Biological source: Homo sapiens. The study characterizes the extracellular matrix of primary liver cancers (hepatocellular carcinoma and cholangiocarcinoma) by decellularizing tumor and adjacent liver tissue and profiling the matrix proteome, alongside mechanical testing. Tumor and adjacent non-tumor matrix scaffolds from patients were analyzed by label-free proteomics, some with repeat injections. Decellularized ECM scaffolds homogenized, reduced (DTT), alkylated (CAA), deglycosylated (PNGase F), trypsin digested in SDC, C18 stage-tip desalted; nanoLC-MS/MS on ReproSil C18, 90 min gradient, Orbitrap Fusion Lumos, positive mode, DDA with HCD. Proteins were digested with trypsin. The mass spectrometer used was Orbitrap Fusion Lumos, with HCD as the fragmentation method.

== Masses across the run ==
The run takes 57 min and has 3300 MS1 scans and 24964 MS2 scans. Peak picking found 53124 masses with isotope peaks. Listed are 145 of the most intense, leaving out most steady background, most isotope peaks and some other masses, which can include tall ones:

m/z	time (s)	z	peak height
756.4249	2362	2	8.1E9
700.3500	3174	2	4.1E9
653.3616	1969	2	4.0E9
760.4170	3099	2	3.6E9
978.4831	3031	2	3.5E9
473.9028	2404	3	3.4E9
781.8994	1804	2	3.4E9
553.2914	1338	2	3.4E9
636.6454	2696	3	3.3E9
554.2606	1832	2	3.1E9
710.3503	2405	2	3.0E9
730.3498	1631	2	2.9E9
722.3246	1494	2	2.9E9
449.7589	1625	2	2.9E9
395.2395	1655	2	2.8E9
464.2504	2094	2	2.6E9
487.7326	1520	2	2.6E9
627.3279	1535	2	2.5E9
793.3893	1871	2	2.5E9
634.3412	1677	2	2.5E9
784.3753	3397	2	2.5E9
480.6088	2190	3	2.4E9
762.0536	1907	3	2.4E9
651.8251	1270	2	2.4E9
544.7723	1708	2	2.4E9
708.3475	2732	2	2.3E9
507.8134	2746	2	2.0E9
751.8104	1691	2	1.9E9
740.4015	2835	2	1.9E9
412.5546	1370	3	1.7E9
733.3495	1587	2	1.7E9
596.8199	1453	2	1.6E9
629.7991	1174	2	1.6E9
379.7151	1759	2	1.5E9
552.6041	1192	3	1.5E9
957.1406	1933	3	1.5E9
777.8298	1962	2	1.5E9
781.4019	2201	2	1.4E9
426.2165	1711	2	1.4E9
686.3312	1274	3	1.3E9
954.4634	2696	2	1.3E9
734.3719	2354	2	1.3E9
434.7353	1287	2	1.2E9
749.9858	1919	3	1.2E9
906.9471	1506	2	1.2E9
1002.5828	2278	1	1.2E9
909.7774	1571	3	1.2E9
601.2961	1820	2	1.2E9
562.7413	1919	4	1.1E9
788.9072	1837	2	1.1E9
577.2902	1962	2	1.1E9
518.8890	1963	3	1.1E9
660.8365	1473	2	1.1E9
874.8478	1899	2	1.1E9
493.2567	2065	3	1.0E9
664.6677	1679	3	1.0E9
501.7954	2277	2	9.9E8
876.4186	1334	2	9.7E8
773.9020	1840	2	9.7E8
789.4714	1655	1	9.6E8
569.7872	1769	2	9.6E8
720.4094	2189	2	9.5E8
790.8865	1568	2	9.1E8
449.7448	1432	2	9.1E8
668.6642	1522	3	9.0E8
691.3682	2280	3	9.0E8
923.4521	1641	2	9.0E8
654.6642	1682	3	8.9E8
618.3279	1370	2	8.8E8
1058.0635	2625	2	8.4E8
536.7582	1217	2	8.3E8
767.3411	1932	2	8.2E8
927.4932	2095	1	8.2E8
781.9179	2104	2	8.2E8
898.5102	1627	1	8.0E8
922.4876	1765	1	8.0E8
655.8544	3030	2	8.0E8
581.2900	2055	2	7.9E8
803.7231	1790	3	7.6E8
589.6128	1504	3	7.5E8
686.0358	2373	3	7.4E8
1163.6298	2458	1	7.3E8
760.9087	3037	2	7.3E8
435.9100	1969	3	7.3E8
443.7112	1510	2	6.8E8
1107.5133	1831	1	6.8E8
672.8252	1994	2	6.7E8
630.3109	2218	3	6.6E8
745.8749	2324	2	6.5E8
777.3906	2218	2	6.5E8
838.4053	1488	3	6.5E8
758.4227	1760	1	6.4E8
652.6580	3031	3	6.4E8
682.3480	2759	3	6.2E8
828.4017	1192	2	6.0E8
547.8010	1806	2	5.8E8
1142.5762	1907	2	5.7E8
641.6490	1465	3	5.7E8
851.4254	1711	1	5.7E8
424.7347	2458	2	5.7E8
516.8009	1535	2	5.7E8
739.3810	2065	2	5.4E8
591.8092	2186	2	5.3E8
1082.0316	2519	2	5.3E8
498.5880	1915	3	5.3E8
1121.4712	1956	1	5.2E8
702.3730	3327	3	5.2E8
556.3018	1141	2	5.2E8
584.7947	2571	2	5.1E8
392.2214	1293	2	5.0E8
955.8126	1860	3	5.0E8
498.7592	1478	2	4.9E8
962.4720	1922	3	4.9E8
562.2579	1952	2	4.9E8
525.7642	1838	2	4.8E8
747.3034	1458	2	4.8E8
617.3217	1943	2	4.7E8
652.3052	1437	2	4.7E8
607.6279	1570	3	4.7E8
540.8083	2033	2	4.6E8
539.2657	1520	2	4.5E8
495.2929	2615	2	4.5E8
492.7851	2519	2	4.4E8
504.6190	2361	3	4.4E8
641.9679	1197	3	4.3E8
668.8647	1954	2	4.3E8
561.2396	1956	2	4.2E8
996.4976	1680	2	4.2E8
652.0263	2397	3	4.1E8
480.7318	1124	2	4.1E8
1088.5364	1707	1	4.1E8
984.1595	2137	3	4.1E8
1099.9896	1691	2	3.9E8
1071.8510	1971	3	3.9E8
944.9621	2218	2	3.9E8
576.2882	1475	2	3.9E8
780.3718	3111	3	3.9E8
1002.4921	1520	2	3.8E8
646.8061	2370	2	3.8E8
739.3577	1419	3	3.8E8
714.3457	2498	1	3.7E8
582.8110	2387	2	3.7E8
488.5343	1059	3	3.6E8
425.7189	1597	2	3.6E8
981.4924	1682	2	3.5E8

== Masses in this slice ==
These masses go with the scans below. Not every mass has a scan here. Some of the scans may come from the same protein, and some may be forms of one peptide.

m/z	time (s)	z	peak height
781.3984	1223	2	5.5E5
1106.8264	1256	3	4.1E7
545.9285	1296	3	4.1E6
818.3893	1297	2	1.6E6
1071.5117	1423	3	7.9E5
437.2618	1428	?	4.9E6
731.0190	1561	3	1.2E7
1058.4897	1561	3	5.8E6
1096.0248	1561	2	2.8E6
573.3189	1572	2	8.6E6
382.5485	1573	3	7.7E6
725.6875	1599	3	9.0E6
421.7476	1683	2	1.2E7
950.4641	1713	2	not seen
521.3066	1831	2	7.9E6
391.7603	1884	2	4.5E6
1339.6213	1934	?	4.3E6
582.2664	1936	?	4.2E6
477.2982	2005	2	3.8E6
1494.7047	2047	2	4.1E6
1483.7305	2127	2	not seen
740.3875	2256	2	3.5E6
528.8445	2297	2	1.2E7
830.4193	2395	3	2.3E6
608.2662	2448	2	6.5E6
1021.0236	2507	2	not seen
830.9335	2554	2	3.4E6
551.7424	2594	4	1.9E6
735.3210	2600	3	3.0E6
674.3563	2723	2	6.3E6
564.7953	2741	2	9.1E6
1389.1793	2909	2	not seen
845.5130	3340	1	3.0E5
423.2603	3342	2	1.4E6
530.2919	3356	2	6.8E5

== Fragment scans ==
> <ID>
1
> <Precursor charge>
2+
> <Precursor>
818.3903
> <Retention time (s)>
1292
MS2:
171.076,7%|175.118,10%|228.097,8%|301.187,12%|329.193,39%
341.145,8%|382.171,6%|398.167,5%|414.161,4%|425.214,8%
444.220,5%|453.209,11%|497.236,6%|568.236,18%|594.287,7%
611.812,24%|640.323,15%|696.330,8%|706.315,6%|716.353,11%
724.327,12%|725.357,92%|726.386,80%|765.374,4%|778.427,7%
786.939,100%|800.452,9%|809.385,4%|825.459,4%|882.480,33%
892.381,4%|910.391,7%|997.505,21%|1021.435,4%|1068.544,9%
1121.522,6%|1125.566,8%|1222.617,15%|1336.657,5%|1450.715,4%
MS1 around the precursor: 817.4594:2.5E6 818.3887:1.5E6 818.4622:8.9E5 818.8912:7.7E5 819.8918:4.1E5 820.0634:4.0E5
Best hit: GEP[Oxidation]GGPGADGVPGKDGPR
Est. probability: 90%
Alternatives: n/a
Protein: Collagen alpha-1(III) chain (COL3A1, P02461)
Ion assignments:
171.076	int(P[Oxidation]G)
175.118	y1
228.097	int(P[Oxidation]GG)
329.193	y3
341.145	int(PGAD)
382.171	int(P[Oxidation]GGPG)
398.167	int(PGADG)
414.161	b5
444.220	y4
453.209	int(P[Oxidation]GGPGA)
497.236	int(PGADGV)
568.236	b7
611.812	y13^2+
640.323	y14^2+
716.353	y16-H2O^2+
725.357	y16^2+
726.386	y7
809.385	parent-H2O^2+
825.459	y8
882.480	y9
892.381	b11-H2O
910.391	b11
997.505	y10
1068.544	y11
1125.566	y12
1222.617	y13
1336.657	y15

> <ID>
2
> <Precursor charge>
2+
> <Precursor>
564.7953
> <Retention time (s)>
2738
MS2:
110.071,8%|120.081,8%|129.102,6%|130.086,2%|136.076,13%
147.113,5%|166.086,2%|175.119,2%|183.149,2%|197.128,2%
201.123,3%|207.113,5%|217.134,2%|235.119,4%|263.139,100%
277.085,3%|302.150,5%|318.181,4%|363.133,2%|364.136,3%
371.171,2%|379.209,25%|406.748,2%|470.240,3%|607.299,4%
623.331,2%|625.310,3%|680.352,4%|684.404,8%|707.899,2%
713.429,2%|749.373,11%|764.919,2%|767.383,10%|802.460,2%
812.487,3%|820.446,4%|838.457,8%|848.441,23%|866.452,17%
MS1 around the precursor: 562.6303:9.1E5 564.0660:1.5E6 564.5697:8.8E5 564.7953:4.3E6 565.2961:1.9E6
Best hit: IQHPFGSVPF
Est. probability: 99%
Alternatives: n/a
Protein: Sterol 26-hydroxylase, mitochondrial (CYP27A1, Q02318)
Ion assignments:
110.071	imm(H)
120.081	imm(F)
166.086	y1
197.128	int(VP)
235.119	int(HP)
263.139	y2
302.150	int(PFG)
379.209	b3
623.331	b5
680.352	b6
749.373	b7-H2O
767.383	b7
838.457	a8
848.441	b8-H2O
866.452	b8

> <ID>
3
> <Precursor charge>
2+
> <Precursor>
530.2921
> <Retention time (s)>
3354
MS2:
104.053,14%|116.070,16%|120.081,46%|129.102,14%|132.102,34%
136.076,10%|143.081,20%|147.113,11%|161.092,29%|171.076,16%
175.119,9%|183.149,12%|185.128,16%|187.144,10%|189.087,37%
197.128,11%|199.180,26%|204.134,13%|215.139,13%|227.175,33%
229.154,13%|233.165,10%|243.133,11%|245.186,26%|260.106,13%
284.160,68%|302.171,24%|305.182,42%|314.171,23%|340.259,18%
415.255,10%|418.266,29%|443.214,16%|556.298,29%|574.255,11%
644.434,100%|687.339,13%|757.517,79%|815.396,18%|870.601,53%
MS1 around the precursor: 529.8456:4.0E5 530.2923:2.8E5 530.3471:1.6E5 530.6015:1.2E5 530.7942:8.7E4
Best hit: IAELEMQLL
Est. probability: 99%
Alternatives: n/a
Protein: Sterol 26-hydroxylase, mitochondrial (CYP27A1, Q02318)
Ion assignments:
104.053	imm(M)
132.102	y1
185.128	b2
227.175	y2-H2O
245.186	y2
314.171	b3
556.298	b5
687.339	b6
815.396	b7

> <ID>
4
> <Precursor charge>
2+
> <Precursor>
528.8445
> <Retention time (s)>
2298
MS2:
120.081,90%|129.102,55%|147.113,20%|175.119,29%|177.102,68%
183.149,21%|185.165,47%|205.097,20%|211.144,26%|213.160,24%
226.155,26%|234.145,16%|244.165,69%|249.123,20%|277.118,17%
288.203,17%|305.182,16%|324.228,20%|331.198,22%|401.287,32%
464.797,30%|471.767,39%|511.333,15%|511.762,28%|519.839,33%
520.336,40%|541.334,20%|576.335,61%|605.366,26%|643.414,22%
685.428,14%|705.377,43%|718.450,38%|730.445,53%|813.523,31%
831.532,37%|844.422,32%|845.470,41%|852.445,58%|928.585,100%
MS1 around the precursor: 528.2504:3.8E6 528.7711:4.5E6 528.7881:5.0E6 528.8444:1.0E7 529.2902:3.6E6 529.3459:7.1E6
Best hit: KPLIIFTPK
Est. probability: 99%
Alternatives: n/a
Protein: 2-oxoglutarate dehydrogenase complex component E1 (OGDH, Q02218) (or a close relative)
Ion assignments:
120.081	imm(F)
129.102	y1-H2O
147.113	y1
226.155	b2
244.165	y2
324.228	int(PLI)
464.797	y8^2+
519.839	parent-H2O^2+
520.336	parent-NH3^2+
605.366	y5
685.428	int(PLIIFT)
718.450	y6
813.523	b7
831.532	y7
928.585	y8
Probably mixed in: NPDSLELIR/2 at m/z 528.79, with y1 175.119, y2 288.203, y3 401.287, y5 643.414, y6 730.445, y7 845.470

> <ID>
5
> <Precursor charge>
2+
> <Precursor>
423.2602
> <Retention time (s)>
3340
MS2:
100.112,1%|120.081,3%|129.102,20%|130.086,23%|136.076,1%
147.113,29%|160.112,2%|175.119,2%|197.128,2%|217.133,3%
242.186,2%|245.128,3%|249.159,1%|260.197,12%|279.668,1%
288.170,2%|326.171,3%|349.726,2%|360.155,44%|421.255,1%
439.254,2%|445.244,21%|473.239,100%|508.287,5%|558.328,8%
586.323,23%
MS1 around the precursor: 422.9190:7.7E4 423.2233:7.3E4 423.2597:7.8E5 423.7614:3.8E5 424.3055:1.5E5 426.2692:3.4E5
Best hit: PFDLLLK
Est. probability: 95%
Alternatives: n/a
Protein: 2-oxoglutarate dehydrogenase complex component E1 (OGDH, Q02218)
Ion assignments:
120.081	imm(F)
129.102	y1-H2O
130.086	y1-NH3
147.113	y1
217.133	a2
242.186	y2-H2O
245.128	b2
260.197	y2
360.155	b3
445.244	a4
473.239	b4
558.328	a5
586.323	b5

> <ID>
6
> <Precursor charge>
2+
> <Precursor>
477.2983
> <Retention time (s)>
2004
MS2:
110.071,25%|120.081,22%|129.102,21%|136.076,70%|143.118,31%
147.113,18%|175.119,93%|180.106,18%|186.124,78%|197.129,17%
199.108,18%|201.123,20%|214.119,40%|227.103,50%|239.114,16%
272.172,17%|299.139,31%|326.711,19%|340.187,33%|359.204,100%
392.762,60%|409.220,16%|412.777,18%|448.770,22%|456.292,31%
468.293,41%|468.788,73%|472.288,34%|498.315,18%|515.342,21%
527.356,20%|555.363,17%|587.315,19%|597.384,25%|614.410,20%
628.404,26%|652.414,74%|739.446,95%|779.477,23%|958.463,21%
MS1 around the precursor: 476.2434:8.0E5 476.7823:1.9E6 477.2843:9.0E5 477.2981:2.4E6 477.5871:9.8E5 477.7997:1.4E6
Best hit: TLTPPLRR
Est. probability: 75%
Alternatives: n/a
Protein: Zinc finger CCCH domain-containing protein 13 (ZC3H13, Q5T200), if the peptide is right
Ion assignments:
175.119	y1
197.129	b2-H2O
468.293	parent-H2O^2+
468.788	parent-NH3^2+
739.446	y6
779.477	b7

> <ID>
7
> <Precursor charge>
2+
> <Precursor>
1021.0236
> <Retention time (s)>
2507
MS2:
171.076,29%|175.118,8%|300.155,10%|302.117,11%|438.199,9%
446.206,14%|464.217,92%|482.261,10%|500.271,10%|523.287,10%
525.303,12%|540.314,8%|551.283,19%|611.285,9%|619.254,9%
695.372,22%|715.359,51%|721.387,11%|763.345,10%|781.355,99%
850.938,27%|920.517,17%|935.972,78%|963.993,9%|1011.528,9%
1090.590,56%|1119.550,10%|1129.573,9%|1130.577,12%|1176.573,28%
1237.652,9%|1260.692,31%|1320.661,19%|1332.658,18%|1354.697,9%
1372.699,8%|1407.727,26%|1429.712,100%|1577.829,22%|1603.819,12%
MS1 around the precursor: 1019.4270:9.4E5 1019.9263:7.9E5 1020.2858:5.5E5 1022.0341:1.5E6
Best hit: GLP[Oxidation]GPP[Oxidation]GIKGP[Oxidation]AGIP[Oxidation]GFP[Oxidation]GM[Oxidation]K
Est. probability: 35%
Alternatives: n/a
Protein: Collagen alpha-1(III) chain (COL3A1, P02461), if the peptide is right
Ion assignments:
171.076	int(P[Oxidation]G)
438.199	int(P[Oxidation]GPP[Oxidation]G)
446.206	y4-H2O
464.217	y4
523.287	a6
551.283	b6
611.285	y5
721.387	b8
781.355	y7
850.938	y17^2+
935.972	y19^2+
1090.590	b12
1130.577	b13-NH3
1260.692	b14
1320.661	y13
1577.829	b17
1603.819	y16

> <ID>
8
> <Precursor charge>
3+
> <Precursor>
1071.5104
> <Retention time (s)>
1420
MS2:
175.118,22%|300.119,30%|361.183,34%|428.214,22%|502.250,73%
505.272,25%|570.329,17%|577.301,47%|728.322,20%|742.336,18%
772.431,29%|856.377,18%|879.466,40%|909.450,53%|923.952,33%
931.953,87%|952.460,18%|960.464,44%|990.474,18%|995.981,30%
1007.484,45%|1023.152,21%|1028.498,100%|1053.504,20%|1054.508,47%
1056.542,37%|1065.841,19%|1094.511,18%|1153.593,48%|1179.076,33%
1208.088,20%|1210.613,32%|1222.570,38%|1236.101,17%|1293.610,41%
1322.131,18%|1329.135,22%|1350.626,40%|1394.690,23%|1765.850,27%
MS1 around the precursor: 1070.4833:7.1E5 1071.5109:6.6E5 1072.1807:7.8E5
Best hit: GAP[Oxidation]GEKGEGGPP[Oxidation]GVAGPP[Oxidation]GGSGP[Oxidation]AGPP[Oxidation]GP[Oxidation]QGVKGER
Est. probability: 30%
Alternatives: n/a
Protein: Collagen alpha-1(III) chain (COL3A1, P02461), if the peptide is right
Ion assignments:
175.118	y1
300.119	int(P[Oxidation]GE)
361.183	y3
428.214	int(P[Oxidation]GEK)
577.301	y11^2+
742.336	b8
856.377	b10
931.953	y20^2+
960.464	y21^2+
995.981	y22^2+
1056.542	y10
1065.841	parent-NH3^3+
1153.593	y11
1179.076	y26^2+
1210.613	y12
1222.570	b14
1236.101	y28^2+
1293.610	b15
1329.135	y30^2+
1350.626	b16
1394.690	y14
1765.850	y19

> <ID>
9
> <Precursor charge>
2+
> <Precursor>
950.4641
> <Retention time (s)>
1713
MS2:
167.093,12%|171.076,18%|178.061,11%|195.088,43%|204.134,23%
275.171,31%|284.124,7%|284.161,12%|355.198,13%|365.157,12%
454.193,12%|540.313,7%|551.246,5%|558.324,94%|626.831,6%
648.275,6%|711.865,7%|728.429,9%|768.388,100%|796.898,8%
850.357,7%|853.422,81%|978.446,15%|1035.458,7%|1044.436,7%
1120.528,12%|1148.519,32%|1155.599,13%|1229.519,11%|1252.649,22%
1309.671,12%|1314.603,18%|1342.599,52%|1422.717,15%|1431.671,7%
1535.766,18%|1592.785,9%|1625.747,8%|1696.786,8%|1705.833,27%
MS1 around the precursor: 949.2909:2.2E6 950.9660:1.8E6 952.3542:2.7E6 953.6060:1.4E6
Best hit: GHP[Oxidation]GP[Oxidation]P[Oxidation]GPP[Oxidation]GEQGLP[Oxidation]GLAGK
Est. probability: 75%
Alternatives: n/a
Protein: Collagen alpha-1(V) chain (COL5A1, P20908), if the peptide is right
Ion assignments:
167.093	a2
171.076	int(P[Oxidation]G)
195.088	b2
204.134	y2
275.171	y3
284.124	int(P[Oxidation]GP[Oxidation])
284.161	int(GLP[Oxidation])
355.198	int(P[Oxidation]GLA)
365.157	b4
454.193	int(P[Oxidation]GP[Oxidation]P[Oxidation]G)
551.246	int(P[Oxidation]GP[Oxidation]P[Oxidation]GP)
558.324	y6
626.831	y13^2+
648.275	b7
711.865	y15^2+
728.429	y8
768.388	y16^2+
796.898	y17^2+
853.422	y18^2+
1044.436	b11
1155.599	y12
1229.519	b13
1252.649	y13
1309.671	y14
1314.603	a14
1342.599	b14
1422.717	y15
1535.766	y16
1592.785	y17
1625.747	b17
1696.786	b18
1705.833	y18

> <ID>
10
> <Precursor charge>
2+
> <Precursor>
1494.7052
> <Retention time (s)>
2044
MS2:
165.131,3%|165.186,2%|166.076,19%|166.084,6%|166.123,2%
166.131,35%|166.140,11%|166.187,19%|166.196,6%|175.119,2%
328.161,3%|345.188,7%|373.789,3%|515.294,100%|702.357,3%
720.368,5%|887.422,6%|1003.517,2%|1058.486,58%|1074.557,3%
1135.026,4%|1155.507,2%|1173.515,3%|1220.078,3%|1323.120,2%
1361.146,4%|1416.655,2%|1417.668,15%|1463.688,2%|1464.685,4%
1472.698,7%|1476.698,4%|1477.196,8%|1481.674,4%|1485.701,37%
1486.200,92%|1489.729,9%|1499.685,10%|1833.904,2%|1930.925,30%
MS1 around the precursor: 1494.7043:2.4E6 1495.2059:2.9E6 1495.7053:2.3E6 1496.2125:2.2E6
Best hit: GPP[Oxidation]GPQGLP[Oxidation]GLAGTAGEP[Oxidation]GRDGNP[Oxidation]GSDGLP[Oxidation]GR
Est. probability: 40%
Alternatives: n/a
Protein: Collagen alpha-1(III) chain (COL3A1, P02461), if the peptide is right
Ion assignments:
175.119	y1
328.161	y3-NH3
345.188	y3
515.294	y5
702.357	b8-H2O
720.368	b8
887.422	y9
1003.517	b11
1058.486	y11
1074.557	b12
1135.026	y24^2+
1155.507	y12-H2O
1173.515	y12
1220.078	y26^2+
1361.146	y29^2+
1417.668	y30^2+
1472.698	b17-NH3
1481.674	y15-H2O
1485.701	parent-H2O^2+
1486.200	parent-NH3^2+
1489.729	b17
1499.685	y15
1930.925	b21

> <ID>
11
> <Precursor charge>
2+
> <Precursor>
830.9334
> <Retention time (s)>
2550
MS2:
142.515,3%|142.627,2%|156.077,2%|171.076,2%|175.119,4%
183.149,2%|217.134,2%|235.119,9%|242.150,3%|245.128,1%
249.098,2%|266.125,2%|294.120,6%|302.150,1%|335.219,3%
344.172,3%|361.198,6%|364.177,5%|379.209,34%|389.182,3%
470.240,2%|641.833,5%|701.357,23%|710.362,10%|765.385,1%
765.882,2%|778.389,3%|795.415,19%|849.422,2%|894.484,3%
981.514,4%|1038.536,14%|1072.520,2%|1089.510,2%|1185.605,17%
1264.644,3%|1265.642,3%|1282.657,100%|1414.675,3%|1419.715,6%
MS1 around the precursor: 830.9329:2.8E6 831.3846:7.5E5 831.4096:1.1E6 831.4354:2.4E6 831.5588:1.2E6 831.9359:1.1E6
Best hit: IQHPFGSVPFGYGVR
Est. probability: 99%
Alternatives: n/a
Protein: Sterol 26-hydroxylase, mitochondrial (CYP27A1, Q02318)
Ion assignments:
175.119	y1
217.134	int(PF-CO)
235.119	int(HP)
242.150	b2
245.128	int(PF)
266.125	int(QH)
302.150	int(PFG)
361.198	b3-H2O
379.209	b3
389.182	int(PFGS)
641.833	y12^2+
701.357	y13-H2O^2+
710.362	y13^2+
765.385	y14-H2O^2+
765.882	y14-NH3^2+
778.389	y7-NH3
795.415	y7
849.422	b8-NH3
894.484	y8
981.514	y9
1038.536	y10
1185.605	y11
1264.644	y12-H2O
1265.642	y12-H2O isotope
1282.657	y12
1419.715	y13

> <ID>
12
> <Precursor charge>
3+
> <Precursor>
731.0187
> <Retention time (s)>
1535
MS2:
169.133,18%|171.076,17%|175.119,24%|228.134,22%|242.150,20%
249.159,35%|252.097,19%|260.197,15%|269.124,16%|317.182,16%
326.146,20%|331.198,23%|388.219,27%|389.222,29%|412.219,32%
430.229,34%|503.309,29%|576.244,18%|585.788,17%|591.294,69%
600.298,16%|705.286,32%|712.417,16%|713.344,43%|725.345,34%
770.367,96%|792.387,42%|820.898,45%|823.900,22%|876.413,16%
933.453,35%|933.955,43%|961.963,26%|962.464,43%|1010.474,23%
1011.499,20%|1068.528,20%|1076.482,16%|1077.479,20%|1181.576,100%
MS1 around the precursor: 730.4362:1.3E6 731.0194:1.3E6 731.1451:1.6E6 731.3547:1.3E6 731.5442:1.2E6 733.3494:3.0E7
Best hit: GPNGPQGPTGFP[Oxidation]GP[Oxidation]KGP[Oxidation]P[Oxidation]GP[Oxidation]P[Oxidation]GK
Est. probability: 75%
Alternatives: n/a
Protein: Collagen alpha-1(V) chain (COL5A1, P20908), if the peptide is right
Ion assignments:
171.076	int(P[Oxidation]G)
242.150	int(P[Oxidation]K)
252.097	b3-NH3
269.124	b3
317.182	y3
326.146	b4
412.219	y4-H2O
430.229	y4
591.294	y12^2+
600.298	y6
713.344	y7
725.345	parent-NH3^3+
770.367	y8
792.387	y16^2+
820.898	y17^2+
876.413	y18-NH3^2+
933.453	y19^2+
933.955	y19^2+ isotope
961.963	y20^2+
962.464	y20^2+ isotope
1010.474	b11
1068.528	y11
1181.576	y12

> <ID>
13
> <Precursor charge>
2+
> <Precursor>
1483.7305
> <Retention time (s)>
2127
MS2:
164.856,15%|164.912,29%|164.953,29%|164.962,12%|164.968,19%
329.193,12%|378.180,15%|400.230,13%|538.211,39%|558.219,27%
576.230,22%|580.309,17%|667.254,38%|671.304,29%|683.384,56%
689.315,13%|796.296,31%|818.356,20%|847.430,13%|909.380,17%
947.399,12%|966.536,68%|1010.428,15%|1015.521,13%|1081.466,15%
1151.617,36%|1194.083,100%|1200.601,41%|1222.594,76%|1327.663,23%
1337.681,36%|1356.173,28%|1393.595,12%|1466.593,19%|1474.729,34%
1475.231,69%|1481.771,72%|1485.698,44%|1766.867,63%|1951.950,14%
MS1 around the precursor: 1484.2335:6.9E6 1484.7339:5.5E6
Best hit: unassigned

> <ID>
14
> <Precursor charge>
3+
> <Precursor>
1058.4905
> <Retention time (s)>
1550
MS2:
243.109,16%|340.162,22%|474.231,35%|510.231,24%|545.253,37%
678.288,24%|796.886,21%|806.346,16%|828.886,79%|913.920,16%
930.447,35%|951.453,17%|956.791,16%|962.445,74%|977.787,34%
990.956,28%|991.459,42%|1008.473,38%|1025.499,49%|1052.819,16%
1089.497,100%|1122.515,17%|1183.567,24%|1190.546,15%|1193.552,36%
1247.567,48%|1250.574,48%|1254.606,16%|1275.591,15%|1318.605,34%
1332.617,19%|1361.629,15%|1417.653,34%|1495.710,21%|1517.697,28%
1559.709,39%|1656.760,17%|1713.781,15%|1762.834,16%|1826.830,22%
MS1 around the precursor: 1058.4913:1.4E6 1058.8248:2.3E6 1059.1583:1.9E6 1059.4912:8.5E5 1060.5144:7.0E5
Best hit: GGAGPP[Oxidation]GP[Oxidation]EGGKGAAGPP[Oxidation]GPP[Oxidation]GAAGTP[Oxidation]GLQGM[Oxidation]P[Oxidation]GER
Est. probability: 40%
Alternatives: n/a
Protein: Collagen alpha-1(III) chain (COL3A1, P02461), if the peptide is right
Ion assignments:
243.109	b4
340.162	b5
474.231	y4
510.231	b7
545.253	y10^2+
678.288	y6
796.886	y17-CH4SO^2+
806.346	y7
828.886	y17^2+
913.920	y19^2+
930.447	y20-CH4SO^2+
962.445	y20^2+
990.956	y21^2+
991.459	y21^2+ isotope
1025.499	y10-CH4SO
1052.819	parent-NH3^3+
1089.497	y10
1122.515	b14
1183.567	y12-CH4SO
1190.546	y11
1193.552	b15
1247.567	y12
1250.574	b16
1254.606	y13-CH4SO
1318.605	y13
1332.617	y29^2+
1417.653	y31^2+
1495.710	y16-CH4SO
1517.697	b19
1559.709	y16
1656.760	y17
1713.781	y18
1762.834	y19-CH4SO
1826.830	y19

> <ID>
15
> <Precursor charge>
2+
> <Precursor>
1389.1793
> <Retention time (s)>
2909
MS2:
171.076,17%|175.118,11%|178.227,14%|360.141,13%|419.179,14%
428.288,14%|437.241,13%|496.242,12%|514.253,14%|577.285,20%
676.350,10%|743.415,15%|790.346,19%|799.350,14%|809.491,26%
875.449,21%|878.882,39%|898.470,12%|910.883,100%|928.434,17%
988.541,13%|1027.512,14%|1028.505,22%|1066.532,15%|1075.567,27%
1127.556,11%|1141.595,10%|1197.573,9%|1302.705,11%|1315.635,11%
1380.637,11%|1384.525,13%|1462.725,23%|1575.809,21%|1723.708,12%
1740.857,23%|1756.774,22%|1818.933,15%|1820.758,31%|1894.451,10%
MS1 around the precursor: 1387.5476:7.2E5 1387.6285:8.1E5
Best hit: TSETINPTDGSVIC[Carbamidomethyl]QVSLAQVTDVDK
Est. probability: 90%
Alternatives: n/a
Protein: Cytosolic 10-formyltetrahydrofolate dehydrogenase (ALDH1L1, O75891)
Ion assignments:
171.076	b2-H2O
419.179	b4
514.253	b5-H2O
577.285	y5
676.350	y6
875.449	y8
988.541	y9
1066.532	y20^2+
1075.567	y10
1302.705	y12
1315.635	b13
1462.725	y13
1575.809	y14
1818.933	y17

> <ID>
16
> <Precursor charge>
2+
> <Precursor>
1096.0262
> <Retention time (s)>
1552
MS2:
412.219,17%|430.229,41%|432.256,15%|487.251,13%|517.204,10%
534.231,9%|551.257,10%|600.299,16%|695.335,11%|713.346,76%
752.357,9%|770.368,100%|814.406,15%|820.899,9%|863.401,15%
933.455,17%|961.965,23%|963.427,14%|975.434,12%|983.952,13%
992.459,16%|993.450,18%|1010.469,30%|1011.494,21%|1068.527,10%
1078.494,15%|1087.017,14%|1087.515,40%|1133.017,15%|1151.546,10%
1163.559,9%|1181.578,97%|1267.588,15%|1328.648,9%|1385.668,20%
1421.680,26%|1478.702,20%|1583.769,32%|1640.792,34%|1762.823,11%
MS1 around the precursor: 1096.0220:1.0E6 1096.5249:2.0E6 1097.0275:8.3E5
Best hit: GPNGPQGPTGFP[Oxidation]GP[Oxidation]KGP[Oxidation]P[Oxidation]GP[Oxidation]P[Oxidation]GK
Est. probability: 75%
Alternatives: n/a
Protein: Collagen alpha-1(V) chain (COL5A1, P20908), if the peptide is right
Ion assignments:
412.219	y4-H2O
430.229	y4
487.251	y5
534.231	b6-NH3
551.257	b6
600.299	y6
713.346	y7
770.368	y8
820.899	y17^2+
863.401	b10
933.455	y19^2+
961.965	y20^2+
992.459	b11-H2O
993.450	b11-NH3
1010.469	b11
1068.527	y11
1087.017	parent-H2O^2+
1087.515	parent-NH3^2+
1181.578	y12
1328.648	y13
1385.668	y14
1421.680	b15
1478.702	b16
1583.769	y16
1640.792	y17

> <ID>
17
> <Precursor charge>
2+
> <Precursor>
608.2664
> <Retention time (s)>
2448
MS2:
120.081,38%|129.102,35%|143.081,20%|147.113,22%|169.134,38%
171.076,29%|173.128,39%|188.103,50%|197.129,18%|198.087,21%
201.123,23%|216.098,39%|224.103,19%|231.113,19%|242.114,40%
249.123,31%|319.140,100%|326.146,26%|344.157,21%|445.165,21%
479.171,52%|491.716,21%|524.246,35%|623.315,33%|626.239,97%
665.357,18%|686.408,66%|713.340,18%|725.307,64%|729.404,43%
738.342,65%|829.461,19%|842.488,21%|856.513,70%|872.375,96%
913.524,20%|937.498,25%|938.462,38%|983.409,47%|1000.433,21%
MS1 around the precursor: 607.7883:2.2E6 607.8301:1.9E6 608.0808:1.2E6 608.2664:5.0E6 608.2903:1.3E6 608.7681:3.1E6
Best hit: NTQFVFC[Carbamidomethyl]HY
Est. probability: 99%
Alternatives: n/a
Protein: Sterol 26-hydroxylase, mitochondrial (CYP27A1, Q02318)
Ion assignments:
120.081	imm(F)
188.103	a2
198.087	b2-H2O
216.098	b2
319.140	y2
326.146	b3-H2O
344.157	b3
445.165	int(FC[Carbamidomethyl]H)
479.171	y3
626.239	y4
725.307	y5
872.375	y6
983.409	y7-NH3
1000.433	y7

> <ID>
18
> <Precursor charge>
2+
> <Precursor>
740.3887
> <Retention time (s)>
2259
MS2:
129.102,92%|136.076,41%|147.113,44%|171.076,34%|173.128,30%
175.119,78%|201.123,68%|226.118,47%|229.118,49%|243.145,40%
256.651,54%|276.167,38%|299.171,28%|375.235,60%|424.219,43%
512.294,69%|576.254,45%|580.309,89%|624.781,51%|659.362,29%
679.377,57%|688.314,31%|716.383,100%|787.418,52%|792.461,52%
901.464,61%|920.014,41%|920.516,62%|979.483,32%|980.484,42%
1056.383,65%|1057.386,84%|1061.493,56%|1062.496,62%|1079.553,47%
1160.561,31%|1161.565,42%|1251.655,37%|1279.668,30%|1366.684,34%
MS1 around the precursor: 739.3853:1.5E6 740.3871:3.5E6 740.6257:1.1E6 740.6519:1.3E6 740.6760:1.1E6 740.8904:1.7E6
Best hit: IDSGSEVIVGVNKY
Est. probability: 90%
Alternatives: n/a
Protein: Methylmalonyl-CoA mutase, mitochondrial (MMUT, P22033)
Ion assignments:
136.076	imm(Y)
201.123	a2
229.118	b2
424.219	y3
580.309	y5
679.377	y6
688.314	b7
792.461	y7
1251.655	y12
1366.684	y13

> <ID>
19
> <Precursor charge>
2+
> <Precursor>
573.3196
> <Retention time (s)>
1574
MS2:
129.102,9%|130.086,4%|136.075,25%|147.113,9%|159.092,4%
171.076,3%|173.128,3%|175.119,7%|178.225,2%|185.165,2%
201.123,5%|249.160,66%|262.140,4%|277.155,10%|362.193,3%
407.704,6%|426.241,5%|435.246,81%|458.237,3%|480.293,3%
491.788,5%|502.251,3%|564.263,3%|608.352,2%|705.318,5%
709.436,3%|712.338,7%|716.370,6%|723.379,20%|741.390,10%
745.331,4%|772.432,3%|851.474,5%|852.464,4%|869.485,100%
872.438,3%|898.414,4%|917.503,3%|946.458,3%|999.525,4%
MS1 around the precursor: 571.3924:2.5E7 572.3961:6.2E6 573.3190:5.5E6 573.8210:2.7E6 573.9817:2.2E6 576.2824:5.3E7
Best hit: YIPSRGPLDK
Est. probability: 99%
Alternatives: n/a
Protein: Large ribosomal subunit protein uL16 (RPL10, P27635)
Ion assignments:
129.102	y1-H2O
130.086	y1-NH3
136.075	imm(Y)
147.113	y1
249.160	a2
262.140	y2
277.155	b2
426.241	y8-H2O^2+
435.246	y8^2+
491.788	y9^2+
608.352	int(PSRGPL)
772.432	y7
851.474	y8-H2O
852.464	y8-NH3
869.485	y8
999.525	b9

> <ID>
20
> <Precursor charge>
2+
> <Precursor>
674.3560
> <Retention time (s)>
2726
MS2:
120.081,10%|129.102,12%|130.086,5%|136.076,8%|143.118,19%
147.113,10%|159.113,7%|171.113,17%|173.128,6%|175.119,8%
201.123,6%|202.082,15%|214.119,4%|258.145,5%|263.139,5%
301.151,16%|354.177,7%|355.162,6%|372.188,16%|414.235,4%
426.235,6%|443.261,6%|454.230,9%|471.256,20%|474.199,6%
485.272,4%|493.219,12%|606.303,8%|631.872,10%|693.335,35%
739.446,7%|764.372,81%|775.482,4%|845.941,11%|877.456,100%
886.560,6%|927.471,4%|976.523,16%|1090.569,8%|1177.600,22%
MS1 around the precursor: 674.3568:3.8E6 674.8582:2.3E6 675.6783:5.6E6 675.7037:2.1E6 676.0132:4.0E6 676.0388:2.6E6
Best hit: AVSNVIASLTC[Carbamidomethyl]GR
Est. probability: 99%
Alternatives: n/a
Protein: Cytochrome P450 2D6 (CYP2D6, P10635) (or a close relative)
Ion assignments:
143.118	a2
171.113	b2
173.128	int(SL-CO)
175.119	y1
201.123	int(SL)
202.082	int(SN)
214.119	int(NV)
258.145	b3
301.151	int(VSN)
354.177	b4-H2O
355.162	b4-NH3
372.188	b4
414.235	int(SNVI)
443.261	a5
454.230	b5-NH3
471.256	b5
493.219	y4
606.303	y5
693.335	y6
764.372	y7
877.456	y8
976.523	y9
1090.569	y10
1177.600	y11

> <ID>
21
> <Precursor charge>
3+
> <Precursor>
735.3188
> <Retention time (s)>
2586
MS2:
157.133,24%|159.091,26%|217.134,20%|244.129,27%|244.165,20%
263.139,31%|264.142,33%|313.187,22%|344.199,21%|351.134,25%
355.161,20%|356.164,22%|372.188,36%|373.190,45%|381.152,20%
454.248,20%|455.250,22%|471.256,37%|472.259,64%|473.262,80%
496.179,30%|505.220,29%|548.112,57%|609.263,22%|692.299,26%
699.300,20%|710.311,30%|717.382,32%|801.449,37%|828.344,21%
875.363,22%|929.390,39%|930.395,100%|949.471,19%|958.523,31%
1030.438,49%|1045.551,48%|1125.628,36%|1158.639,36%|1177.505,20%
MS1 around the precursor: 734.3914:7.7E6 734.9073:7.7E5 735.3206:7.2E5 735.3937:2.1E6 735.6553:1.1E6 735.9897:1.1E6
Best hit: DQHDLTYGPFTTEGHHWY
Est. probability: 99%
Alternatives: n/a
Protein: Sterol 26-hydroxylase, mitochondrial (CYP27A1, Q02318)
Ion assignments:
159.091	imm(W)
381.152	b3
496.179	b4
505.220	y3
609.263	b5
692.299	b6-H2O
699.300	y5
710.311	b6
828.344	y6
929.390	y7
930.395	b8
1030.438	y8
1177.505	y9

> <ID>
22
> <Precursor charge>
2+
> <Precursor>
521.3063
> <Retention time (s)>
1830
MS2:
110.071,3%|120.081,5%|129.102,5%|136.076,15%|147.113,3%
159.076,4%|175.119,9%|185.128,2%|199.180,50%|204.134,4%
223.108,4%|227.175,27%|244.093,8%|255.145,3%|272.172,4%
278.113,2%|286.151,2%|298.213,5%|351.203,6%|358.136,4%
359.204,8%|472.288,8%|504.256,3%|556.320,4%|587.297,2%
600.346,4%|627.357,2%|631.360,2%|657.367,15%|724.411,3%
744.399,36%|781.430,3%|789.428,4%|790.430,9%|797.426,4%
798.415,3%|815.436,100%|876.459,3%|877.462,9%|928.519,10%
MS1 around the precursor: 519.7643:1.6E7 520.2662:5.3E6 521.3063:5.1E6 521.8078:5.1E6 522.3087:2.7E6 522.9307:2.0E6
Best hit: LLASGQLSPR
Est. probability: 99%
Alternatives: n/a
Protein: Sterol 26-hydroxylase, mitochondrial (CYP27A1, Q02318)
Ion assignments:
159.076	int(AS)
175.119	y1
185.128	int(LA)
199.180	a2
227.175	b2
255.145	y2-NH3
272.172	y2
298.213	b3
359.204	y3
472.288	y4
600.346	y5
657.367	y6
744.399	y7
797.426	y8-H2O
798.415	y8-NH3
815.436	y8
928.519	y9

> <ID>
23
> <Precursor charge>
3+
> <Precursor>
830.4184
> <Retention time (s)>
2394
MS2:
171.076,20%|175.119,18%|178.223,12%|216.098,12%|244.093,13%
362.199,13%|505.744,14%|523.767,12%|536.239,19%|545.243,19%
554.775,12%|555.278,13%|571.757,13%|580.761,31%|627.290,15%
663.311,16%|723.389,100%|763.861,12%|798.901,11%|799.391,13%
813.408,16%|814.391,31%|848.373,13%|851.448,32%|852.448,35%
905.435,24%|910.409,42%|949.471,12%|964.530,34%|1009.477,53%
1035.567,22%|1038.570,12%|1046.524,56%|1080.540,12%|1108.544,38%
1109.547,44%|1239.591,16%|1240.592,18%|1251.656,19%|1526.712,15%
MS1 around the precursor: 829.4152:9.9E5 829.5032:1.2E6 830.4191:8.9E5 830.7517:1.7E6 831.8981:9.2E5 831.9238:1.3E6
Best hit: [Acetyl]-MERPAPGEVVMSQAIQPAHATAR
Est. probability: 90%
Alternatives: n/a
Protein: Acetyl-coenzyme A thioesterase (ACOT12, Q8WYK0)
Ion assignments:
175.119	y1
216.098	int(SQ)
362.199	y7^2+
554.775	b10^2+
555.278	b10^2+ isotope
627.290	b5
723.389	y7
851.448	y8
910.409	b8
964.530	y9
1009.477	b9
1035.567	y10
1108.544	b10
1109.547	b10 isotope
1239.591	b11
1240.592	b11 isotope

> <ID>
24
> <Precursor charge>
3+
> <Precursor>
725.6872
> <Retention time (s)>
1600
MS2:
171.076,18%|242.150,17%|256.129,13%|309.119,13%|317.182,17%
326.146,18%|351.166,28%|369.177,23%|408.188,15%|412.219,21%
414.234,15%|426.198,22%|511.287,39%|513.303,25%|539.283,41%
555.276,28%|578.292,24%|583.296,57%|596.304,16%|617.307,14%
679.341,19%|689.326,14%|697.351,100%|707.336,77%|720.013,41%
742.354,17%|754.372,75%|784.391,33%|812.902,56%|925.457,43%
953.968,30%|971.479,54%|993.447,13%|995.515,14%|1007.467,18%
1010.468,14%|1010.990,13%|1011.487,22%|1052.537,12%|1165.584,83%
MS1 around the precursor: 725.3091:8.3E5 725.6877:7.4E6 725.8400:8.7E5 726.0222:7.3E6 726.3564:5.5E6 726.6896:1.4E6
Best hit: GPNGPQGPTGFP[Oxidation]GP[Oxidation]KGP[Oxidation]P[Oxidation]GPP[Oxidation]GK
Est. probability: 65%
Alternatives: GPNGPQGPTGFP[Oxidation]GP[Oxidation]KGPP[Oxidation]GP[Oxidation]P[Oxidation]GK (10%)
The peaks do not settle the modification site.
Protein: Collagen alpha-1(V) chain (COL5A1, P20908), if the peptide is right
Ion assignments (top candidate):
171.076	int(P[Oxidation]G)
242.150	int(P[Oxidation]K)
256.129	int(GPT)
309.119	b4-NH3
317.182	y3
326.146	b4
369.177	y8-NH3^2+
412.219	int(P[Oxidation]GP[Oxidation]K)
414.234	y4
583.296	y12^2+
697.351	y7
720.013	parent-NH3^3+
754.372	y8
784.391	y16^2+
812.902	y17^2+
925.457	y19^2+
953.968	y20^2+
993.447	b11-NH3
995.515	y10
1010.468	b11
1010.990	y21^2+
1011.487	y21^2+ isotope
1052.537	y11
1165.584	y12

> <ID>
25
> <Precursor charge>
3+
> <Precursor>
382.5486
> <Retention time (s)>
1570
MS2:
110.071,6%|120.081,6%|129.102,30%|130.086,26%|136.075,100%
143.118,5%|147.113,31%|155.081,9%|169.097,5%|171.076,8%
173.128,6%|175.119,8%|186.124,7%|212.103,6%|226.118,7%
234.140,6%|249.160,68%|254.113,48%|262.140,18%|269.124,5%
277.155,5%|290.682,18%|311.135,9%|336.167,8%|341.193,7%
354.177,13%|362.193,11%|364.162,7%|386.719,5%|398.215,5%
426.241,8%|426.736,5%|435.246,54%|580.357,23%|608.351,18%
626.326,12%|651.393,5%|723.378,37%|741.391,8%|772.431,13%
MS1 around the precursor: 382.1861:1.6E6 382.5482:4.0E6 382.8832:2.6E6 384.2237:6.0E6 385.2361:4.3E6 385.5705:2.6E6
The same neutral mass as scan 19, in a different charge state and at about the same time. Shared peaks include scan 19's b2, y1, y2, y7 and y8^2+.
Best hit: YIPSRGPLDK
Est. probability: 90%
Alternatives: n/a
Protein: Large ribosomal subunit protein uL16 (RPL10, P27635)
Ion assignments:
129.102	y1-H2O
130.086	y1-NH3
136.075	imm(Y)
147.113	y1
155.081	int(GP)
249.160	a2
262.140	y2
277.155	b2
341.193	int(PSR)
386.719	y7^2+
398.215	int(PSRG)
426.241	y8-H2O^2+
426.736	y8-NH3^2+
435.246	y8^2+
608.351	int(PSRGPL)
772.431	y7

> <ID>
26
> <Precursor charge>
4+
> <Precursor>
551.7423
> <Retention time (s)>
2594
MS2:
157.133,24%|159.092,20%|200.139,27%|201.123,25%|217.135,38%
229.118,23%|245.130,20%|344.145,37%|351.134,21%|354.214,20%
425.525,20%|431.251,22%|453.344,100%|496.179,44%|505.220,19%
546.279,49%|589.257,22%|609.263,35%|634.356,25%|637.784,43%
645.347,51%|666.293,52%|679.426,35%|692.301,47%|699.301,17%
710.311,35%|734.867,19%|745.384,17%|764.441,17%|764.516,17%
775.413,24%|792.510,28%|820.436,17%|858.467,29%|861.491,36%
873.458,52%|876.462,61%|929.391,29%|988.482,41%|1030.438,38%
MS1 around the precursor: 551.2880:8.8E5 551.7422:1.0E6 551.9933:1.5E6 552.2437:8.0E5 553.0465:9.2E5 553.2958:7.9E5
Same neutral mass as scan 21, at another charge and at about the same time. Recurring here: that scan's b4, b5, b6, y3, y5, y7 and y8.
Best hit: DQHDLTYGPFTTEGHHWY
Est. probability: 99%
Alternatives: n/a
Protein: Sterol 26-hydroxylase, mitochondrial (CYP27A1, Q02318)
Ion assignments:
159.092	imm(W)
425.525	y10^3+
496.179	b4
505.220	y3
589.257	y9^2+
609.263	b5
637.784	y10^2+
666.293	y11^2+
692.301	b6-H2O
699.301	y5
710.311	b6
929.391	y7
1030.438	y8

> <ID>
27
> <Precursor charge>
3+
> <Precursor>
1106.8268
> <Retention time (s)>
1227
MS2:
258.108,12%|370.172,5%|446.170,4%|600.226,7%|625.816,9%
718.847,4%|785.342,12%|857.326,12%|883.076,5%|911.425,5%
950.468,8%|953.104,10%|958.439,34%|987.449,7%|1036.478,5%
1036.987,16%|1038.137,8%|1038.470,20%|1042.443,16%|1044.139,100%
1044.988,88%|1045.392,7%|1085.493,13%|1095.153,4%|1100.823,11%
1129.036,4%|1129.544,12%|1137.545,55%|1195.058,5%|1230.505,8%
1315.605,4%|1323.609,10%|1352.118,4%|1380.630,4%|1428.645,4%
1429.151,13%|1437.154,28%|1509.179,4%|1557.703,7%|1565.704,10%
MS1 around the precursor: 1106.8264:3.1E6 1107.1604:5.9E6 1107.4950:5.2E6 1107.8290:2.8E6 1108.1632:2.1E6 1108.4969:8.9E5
Best hit: GMP[Oxidation]GSP[Oxidation]GGP[Oxidation]GSDGKP[Oxidation]GPP[Oxidation]GSQGESGRP[Oxidation]GP[Oxidation]PGPSGPR
Est. probability: 15%
Alternatives: GM[Oxidation]PGSP[Oxidation]GGP[Oxidation]GSDGKP[Oxidation]GPP[Oxidation]GSQGESGRP[Oxidation]GPP[Oxidation]GPSGPR (15%)
The peaks do not settle the modification site.
Protein: Collagen alpha-1(III) chain (COL3A1, P02461), if the peptide is right
Ion assignments (top candidate):
258.108	int(P[Oxidation]GS)
446.170	b5
625.816	y13^2+
718.847	y15^2+
911.425	y19^2+
950.468	y10
1036.478	y22-NH3^2+
1044.139	y34^3+
1044.988	y22^2+
1045.392	b12
1100.823	parent-H2O^3+
1129.036	y24-NH3^2+
1137.545	y24^2+
1195.058	y25^2+
1230.505	b14
1323.609	y28^2+
1352.118	y29^2+
1380.630	y30^2+
1428.645	y31-NH3^2+
1429.151	y31-NH3^2+ isotope
1437.154	y31^2+
1509.179	y33^2+
1565.704	y34^2+

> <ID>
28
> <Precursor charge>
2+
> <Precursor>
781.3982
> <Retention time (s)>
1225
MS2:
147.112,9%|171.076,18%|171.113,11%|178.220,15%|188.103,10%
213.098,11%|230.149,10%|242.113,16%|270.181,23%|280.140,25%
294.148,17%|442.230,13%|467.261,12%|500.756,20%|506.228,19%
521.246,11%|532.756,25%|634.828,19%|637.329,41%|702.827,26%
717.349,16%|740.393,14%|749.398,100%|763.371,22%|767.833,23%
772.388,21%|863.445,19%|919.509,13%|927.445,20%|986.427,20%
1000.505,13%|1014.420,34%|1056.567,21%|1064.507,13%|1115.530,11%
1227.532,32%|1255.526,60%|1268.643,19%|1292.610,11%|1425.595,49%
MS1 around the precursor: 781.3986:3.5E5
Best hit: GLVLDHGARHPDM[Oxidation]K
Est. probability: 99%
Alternatives: n/a
Protein: T-complex protein 1 subunit zeta (CCT6A, P40227) (or a close relative)
Ion assignments:
147.112	y1
171.113	b2
230.149	y2-CH4SO
270.181	b3
294.148	y2
442.230	y4-CH4SO
500.756	y9-CH4SO^2+
506.228	y4
532.756	y9^2+
634.828	b12^2+
749.398	parent-CH4SO^2+
772.388	parent-H2O^2+
863.445	y8-CH4SO
919.509	b9
927.445	y8
1000.505	y9-CH4SO
1056.567	b10
1064.507	y9
1115.530	y10-CH4SO
1268.643	b12
1292.610	y11

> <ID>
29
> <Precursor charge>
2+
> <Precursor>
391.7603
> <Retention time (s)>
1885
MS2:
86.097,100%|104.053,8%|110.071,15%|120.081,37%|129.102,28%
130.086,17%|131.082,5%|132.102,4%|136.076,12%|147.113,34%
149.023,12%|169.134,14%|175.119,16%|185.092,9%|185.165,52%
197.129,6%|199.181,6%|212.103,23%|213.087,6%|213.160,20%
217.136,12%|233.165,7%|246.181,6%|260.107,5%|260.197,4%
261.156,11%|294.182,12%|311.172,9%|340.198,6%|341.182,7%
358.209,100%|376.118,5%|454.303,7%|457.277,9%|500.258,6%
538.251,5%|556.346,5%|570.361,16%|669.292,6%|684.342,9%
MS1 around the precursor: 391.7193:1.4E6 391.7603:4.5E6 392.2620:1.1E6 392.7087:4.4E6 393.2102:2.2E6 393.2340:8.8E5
Best hit: IVLVPNK
Est. probability: 99%
Alternatives: n/a
Protein: Sterol 26-hydroxylase, mitochondrial (CYP27A1, Q02318)
Ion assignments:
86.097	imm(L/I)
129.102	y1-H2O
130.086	y1-NH3
147.113	y1
169.134	int(VP-CO)
185.165	a2
197.129	int(VP)
212.103	int(PN)
213.160	b2
261.156	y2
311.172	int(VPN)
340.198	y3-H2O
341.182	y3-NH3
358.209	y3
457.277	y4
570.361	y5

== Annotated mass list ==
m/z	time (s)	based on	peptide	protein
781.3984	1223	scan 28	GLVLDHGARHPDM[Oxidation]K	CCT6A (or a close relative)
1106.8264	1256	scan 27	GMP[Oxidation]GSP[Oxidation]GGP[Oxidation]GSDGKP[Oxidation]GPP[Oxidation]GSQGESGRP[Oxidation]GP[Oxidation]PGPSGPR (only a guess)	COL3A1, if the peptide is right
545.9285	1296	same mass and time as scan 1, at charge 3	GEP[Oxidation]GGPGADGVPGKDGPR	COL3A1
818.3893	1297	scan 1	GEP[Oxidation]GGPGADGVPGKDGPR	COL3A1
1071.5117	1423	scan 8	GAP[Oxidation]GEKGEGGPP[Oxidation]GVAGPP[Oxidation]GGSGP[Oxidation]AGPP[Oxidation]GP[Oxidation]QGVKGER (only a guess)	COL3A1, if the peptide is right
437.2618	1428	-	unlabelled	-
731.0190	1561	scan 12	GPNGPQGPTGFP[Oxidation]GP[Oxidation]KGP[Oxidation]P[Oxidation]GP[Oxidation]P[Oxidation]GK (uncertain)	COL5A1, if the peptide is right
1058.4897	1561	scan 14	GGAGPP[Oxidation]GP[Oxidation]EGGKGAAGPP[Oxidation]GPP[Oxidation]GAAGTP[Oxidation]GLQGM[Oxidation]P[Oxidation]GER (only a guess)	COL3A1, if the peptide is right
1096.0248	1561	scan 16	GPNGPQGPTGFP[Oxidation]GP[Oxidation]KGP[Oxidation]P[Oxidation]GP[Oxidation]P[Oxidation]GK (uncertain)	COL5A1, if the peptide is right
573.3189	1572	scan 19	YIPSRGPLDK	RPL10
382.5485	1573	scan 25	YIPSRGPLDK	RPL10
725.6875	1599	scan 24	GPNGPQGPTGFP[Oxidation]GP[Oxidation]KGP[Oxidation]P[Oxidation]GPP[Oxidation]GK (uncertain)	COL5A1, if the peptide is right
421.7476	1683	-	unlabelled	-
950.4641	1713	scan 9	GHP[Oxidation]GP[Oxidation]P[Oxidation]GPP[Oxidation]GEQGLP[Oxidation]GLAGK (uncertain)	COL5A1, if the peptide is right
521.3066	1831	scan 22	LLASGQLSPR	CYP27A1
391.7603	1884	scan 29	IVLVPNK	CYP27A1
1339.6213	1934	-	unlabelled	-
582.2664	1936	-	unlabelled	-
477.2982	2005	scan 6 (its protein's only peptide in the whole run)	TLTPPLRR (uncertain)	ZC3H13, if the peptide is right (rests on one peptide)
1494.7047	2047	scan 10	GPP[Oxidation]GPQGLP[Oxidation]GLAGTAGEP[Oxidation]GRDGNP[Oxidation]GSDGLP[Oxidation]GR (only a guess)	COL3A1, if the peptide is right
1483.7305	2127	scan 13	unlabelled	-
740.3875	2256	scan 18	IDSGSEVIVGVNKY	MMUT
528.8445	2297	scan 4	KPLIIFTPK	OGDH (or a close relative)
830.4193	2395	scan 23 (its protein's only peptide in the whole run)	[Acetyl]-MERPAPGEVVMSQAIQPAHATAR	ACOT12 (rests on one peptide)
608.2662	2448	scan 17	NTQFVFC[Carbamidomethyl]HY	CYP27A1
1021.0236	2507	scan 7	GLP[Oxidation]GPP[Oxidation]GIKGP[Oxidation]AGIP[Oxidation]GFP[Oxidation]GM[Oxidation]K (only a guess)	COL3A1, if the peptide is right
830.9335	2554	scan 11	IQHPFGSVPFGYGVR	CYP27A1
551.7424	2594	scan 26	DQHDLTYGPFTTEGHHWY	CYP27A1
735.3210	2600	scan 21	DQHDLTYGPFTTEGHHWY	CYP27A1
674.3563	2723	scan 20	AVSNVIASLTC[Carbamidomethyl]GR	CYP2D6 (or a close relative)
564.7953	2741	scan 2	IQHPFGSVPF	CYP27A1
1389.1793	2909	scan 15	TSETINPTDGSVIC[Carbamidomethyl]QVSLAQVTDVDK	ALDH1L1
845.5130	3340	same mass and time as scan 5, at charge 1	PFDLLLK	OGDH
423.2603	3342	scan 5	PFDLLLK	OGDH
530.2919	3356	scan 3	IAELEMQLL	CYP27A1

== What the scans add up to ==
- Scans 2, 3, 11, 17, 21, 22, 26 and 29: 7 peptides of Sterol 26-hydroxylase, mitochondrial (CYP27A1, Q02318). These scans cover residues 138-155, 314-323, 421-429, 460-474, 481-489 and 514-520 of its 531 residues.
- Scans 4 and 5: 2 peptides of 2-oxoglutarate dehydrogenase complex component E1 (OGDH, Q02218). These scans cover residues 852-860 and 937-943 of its 1023 residues. 1 of the peptides could also come from a close relative.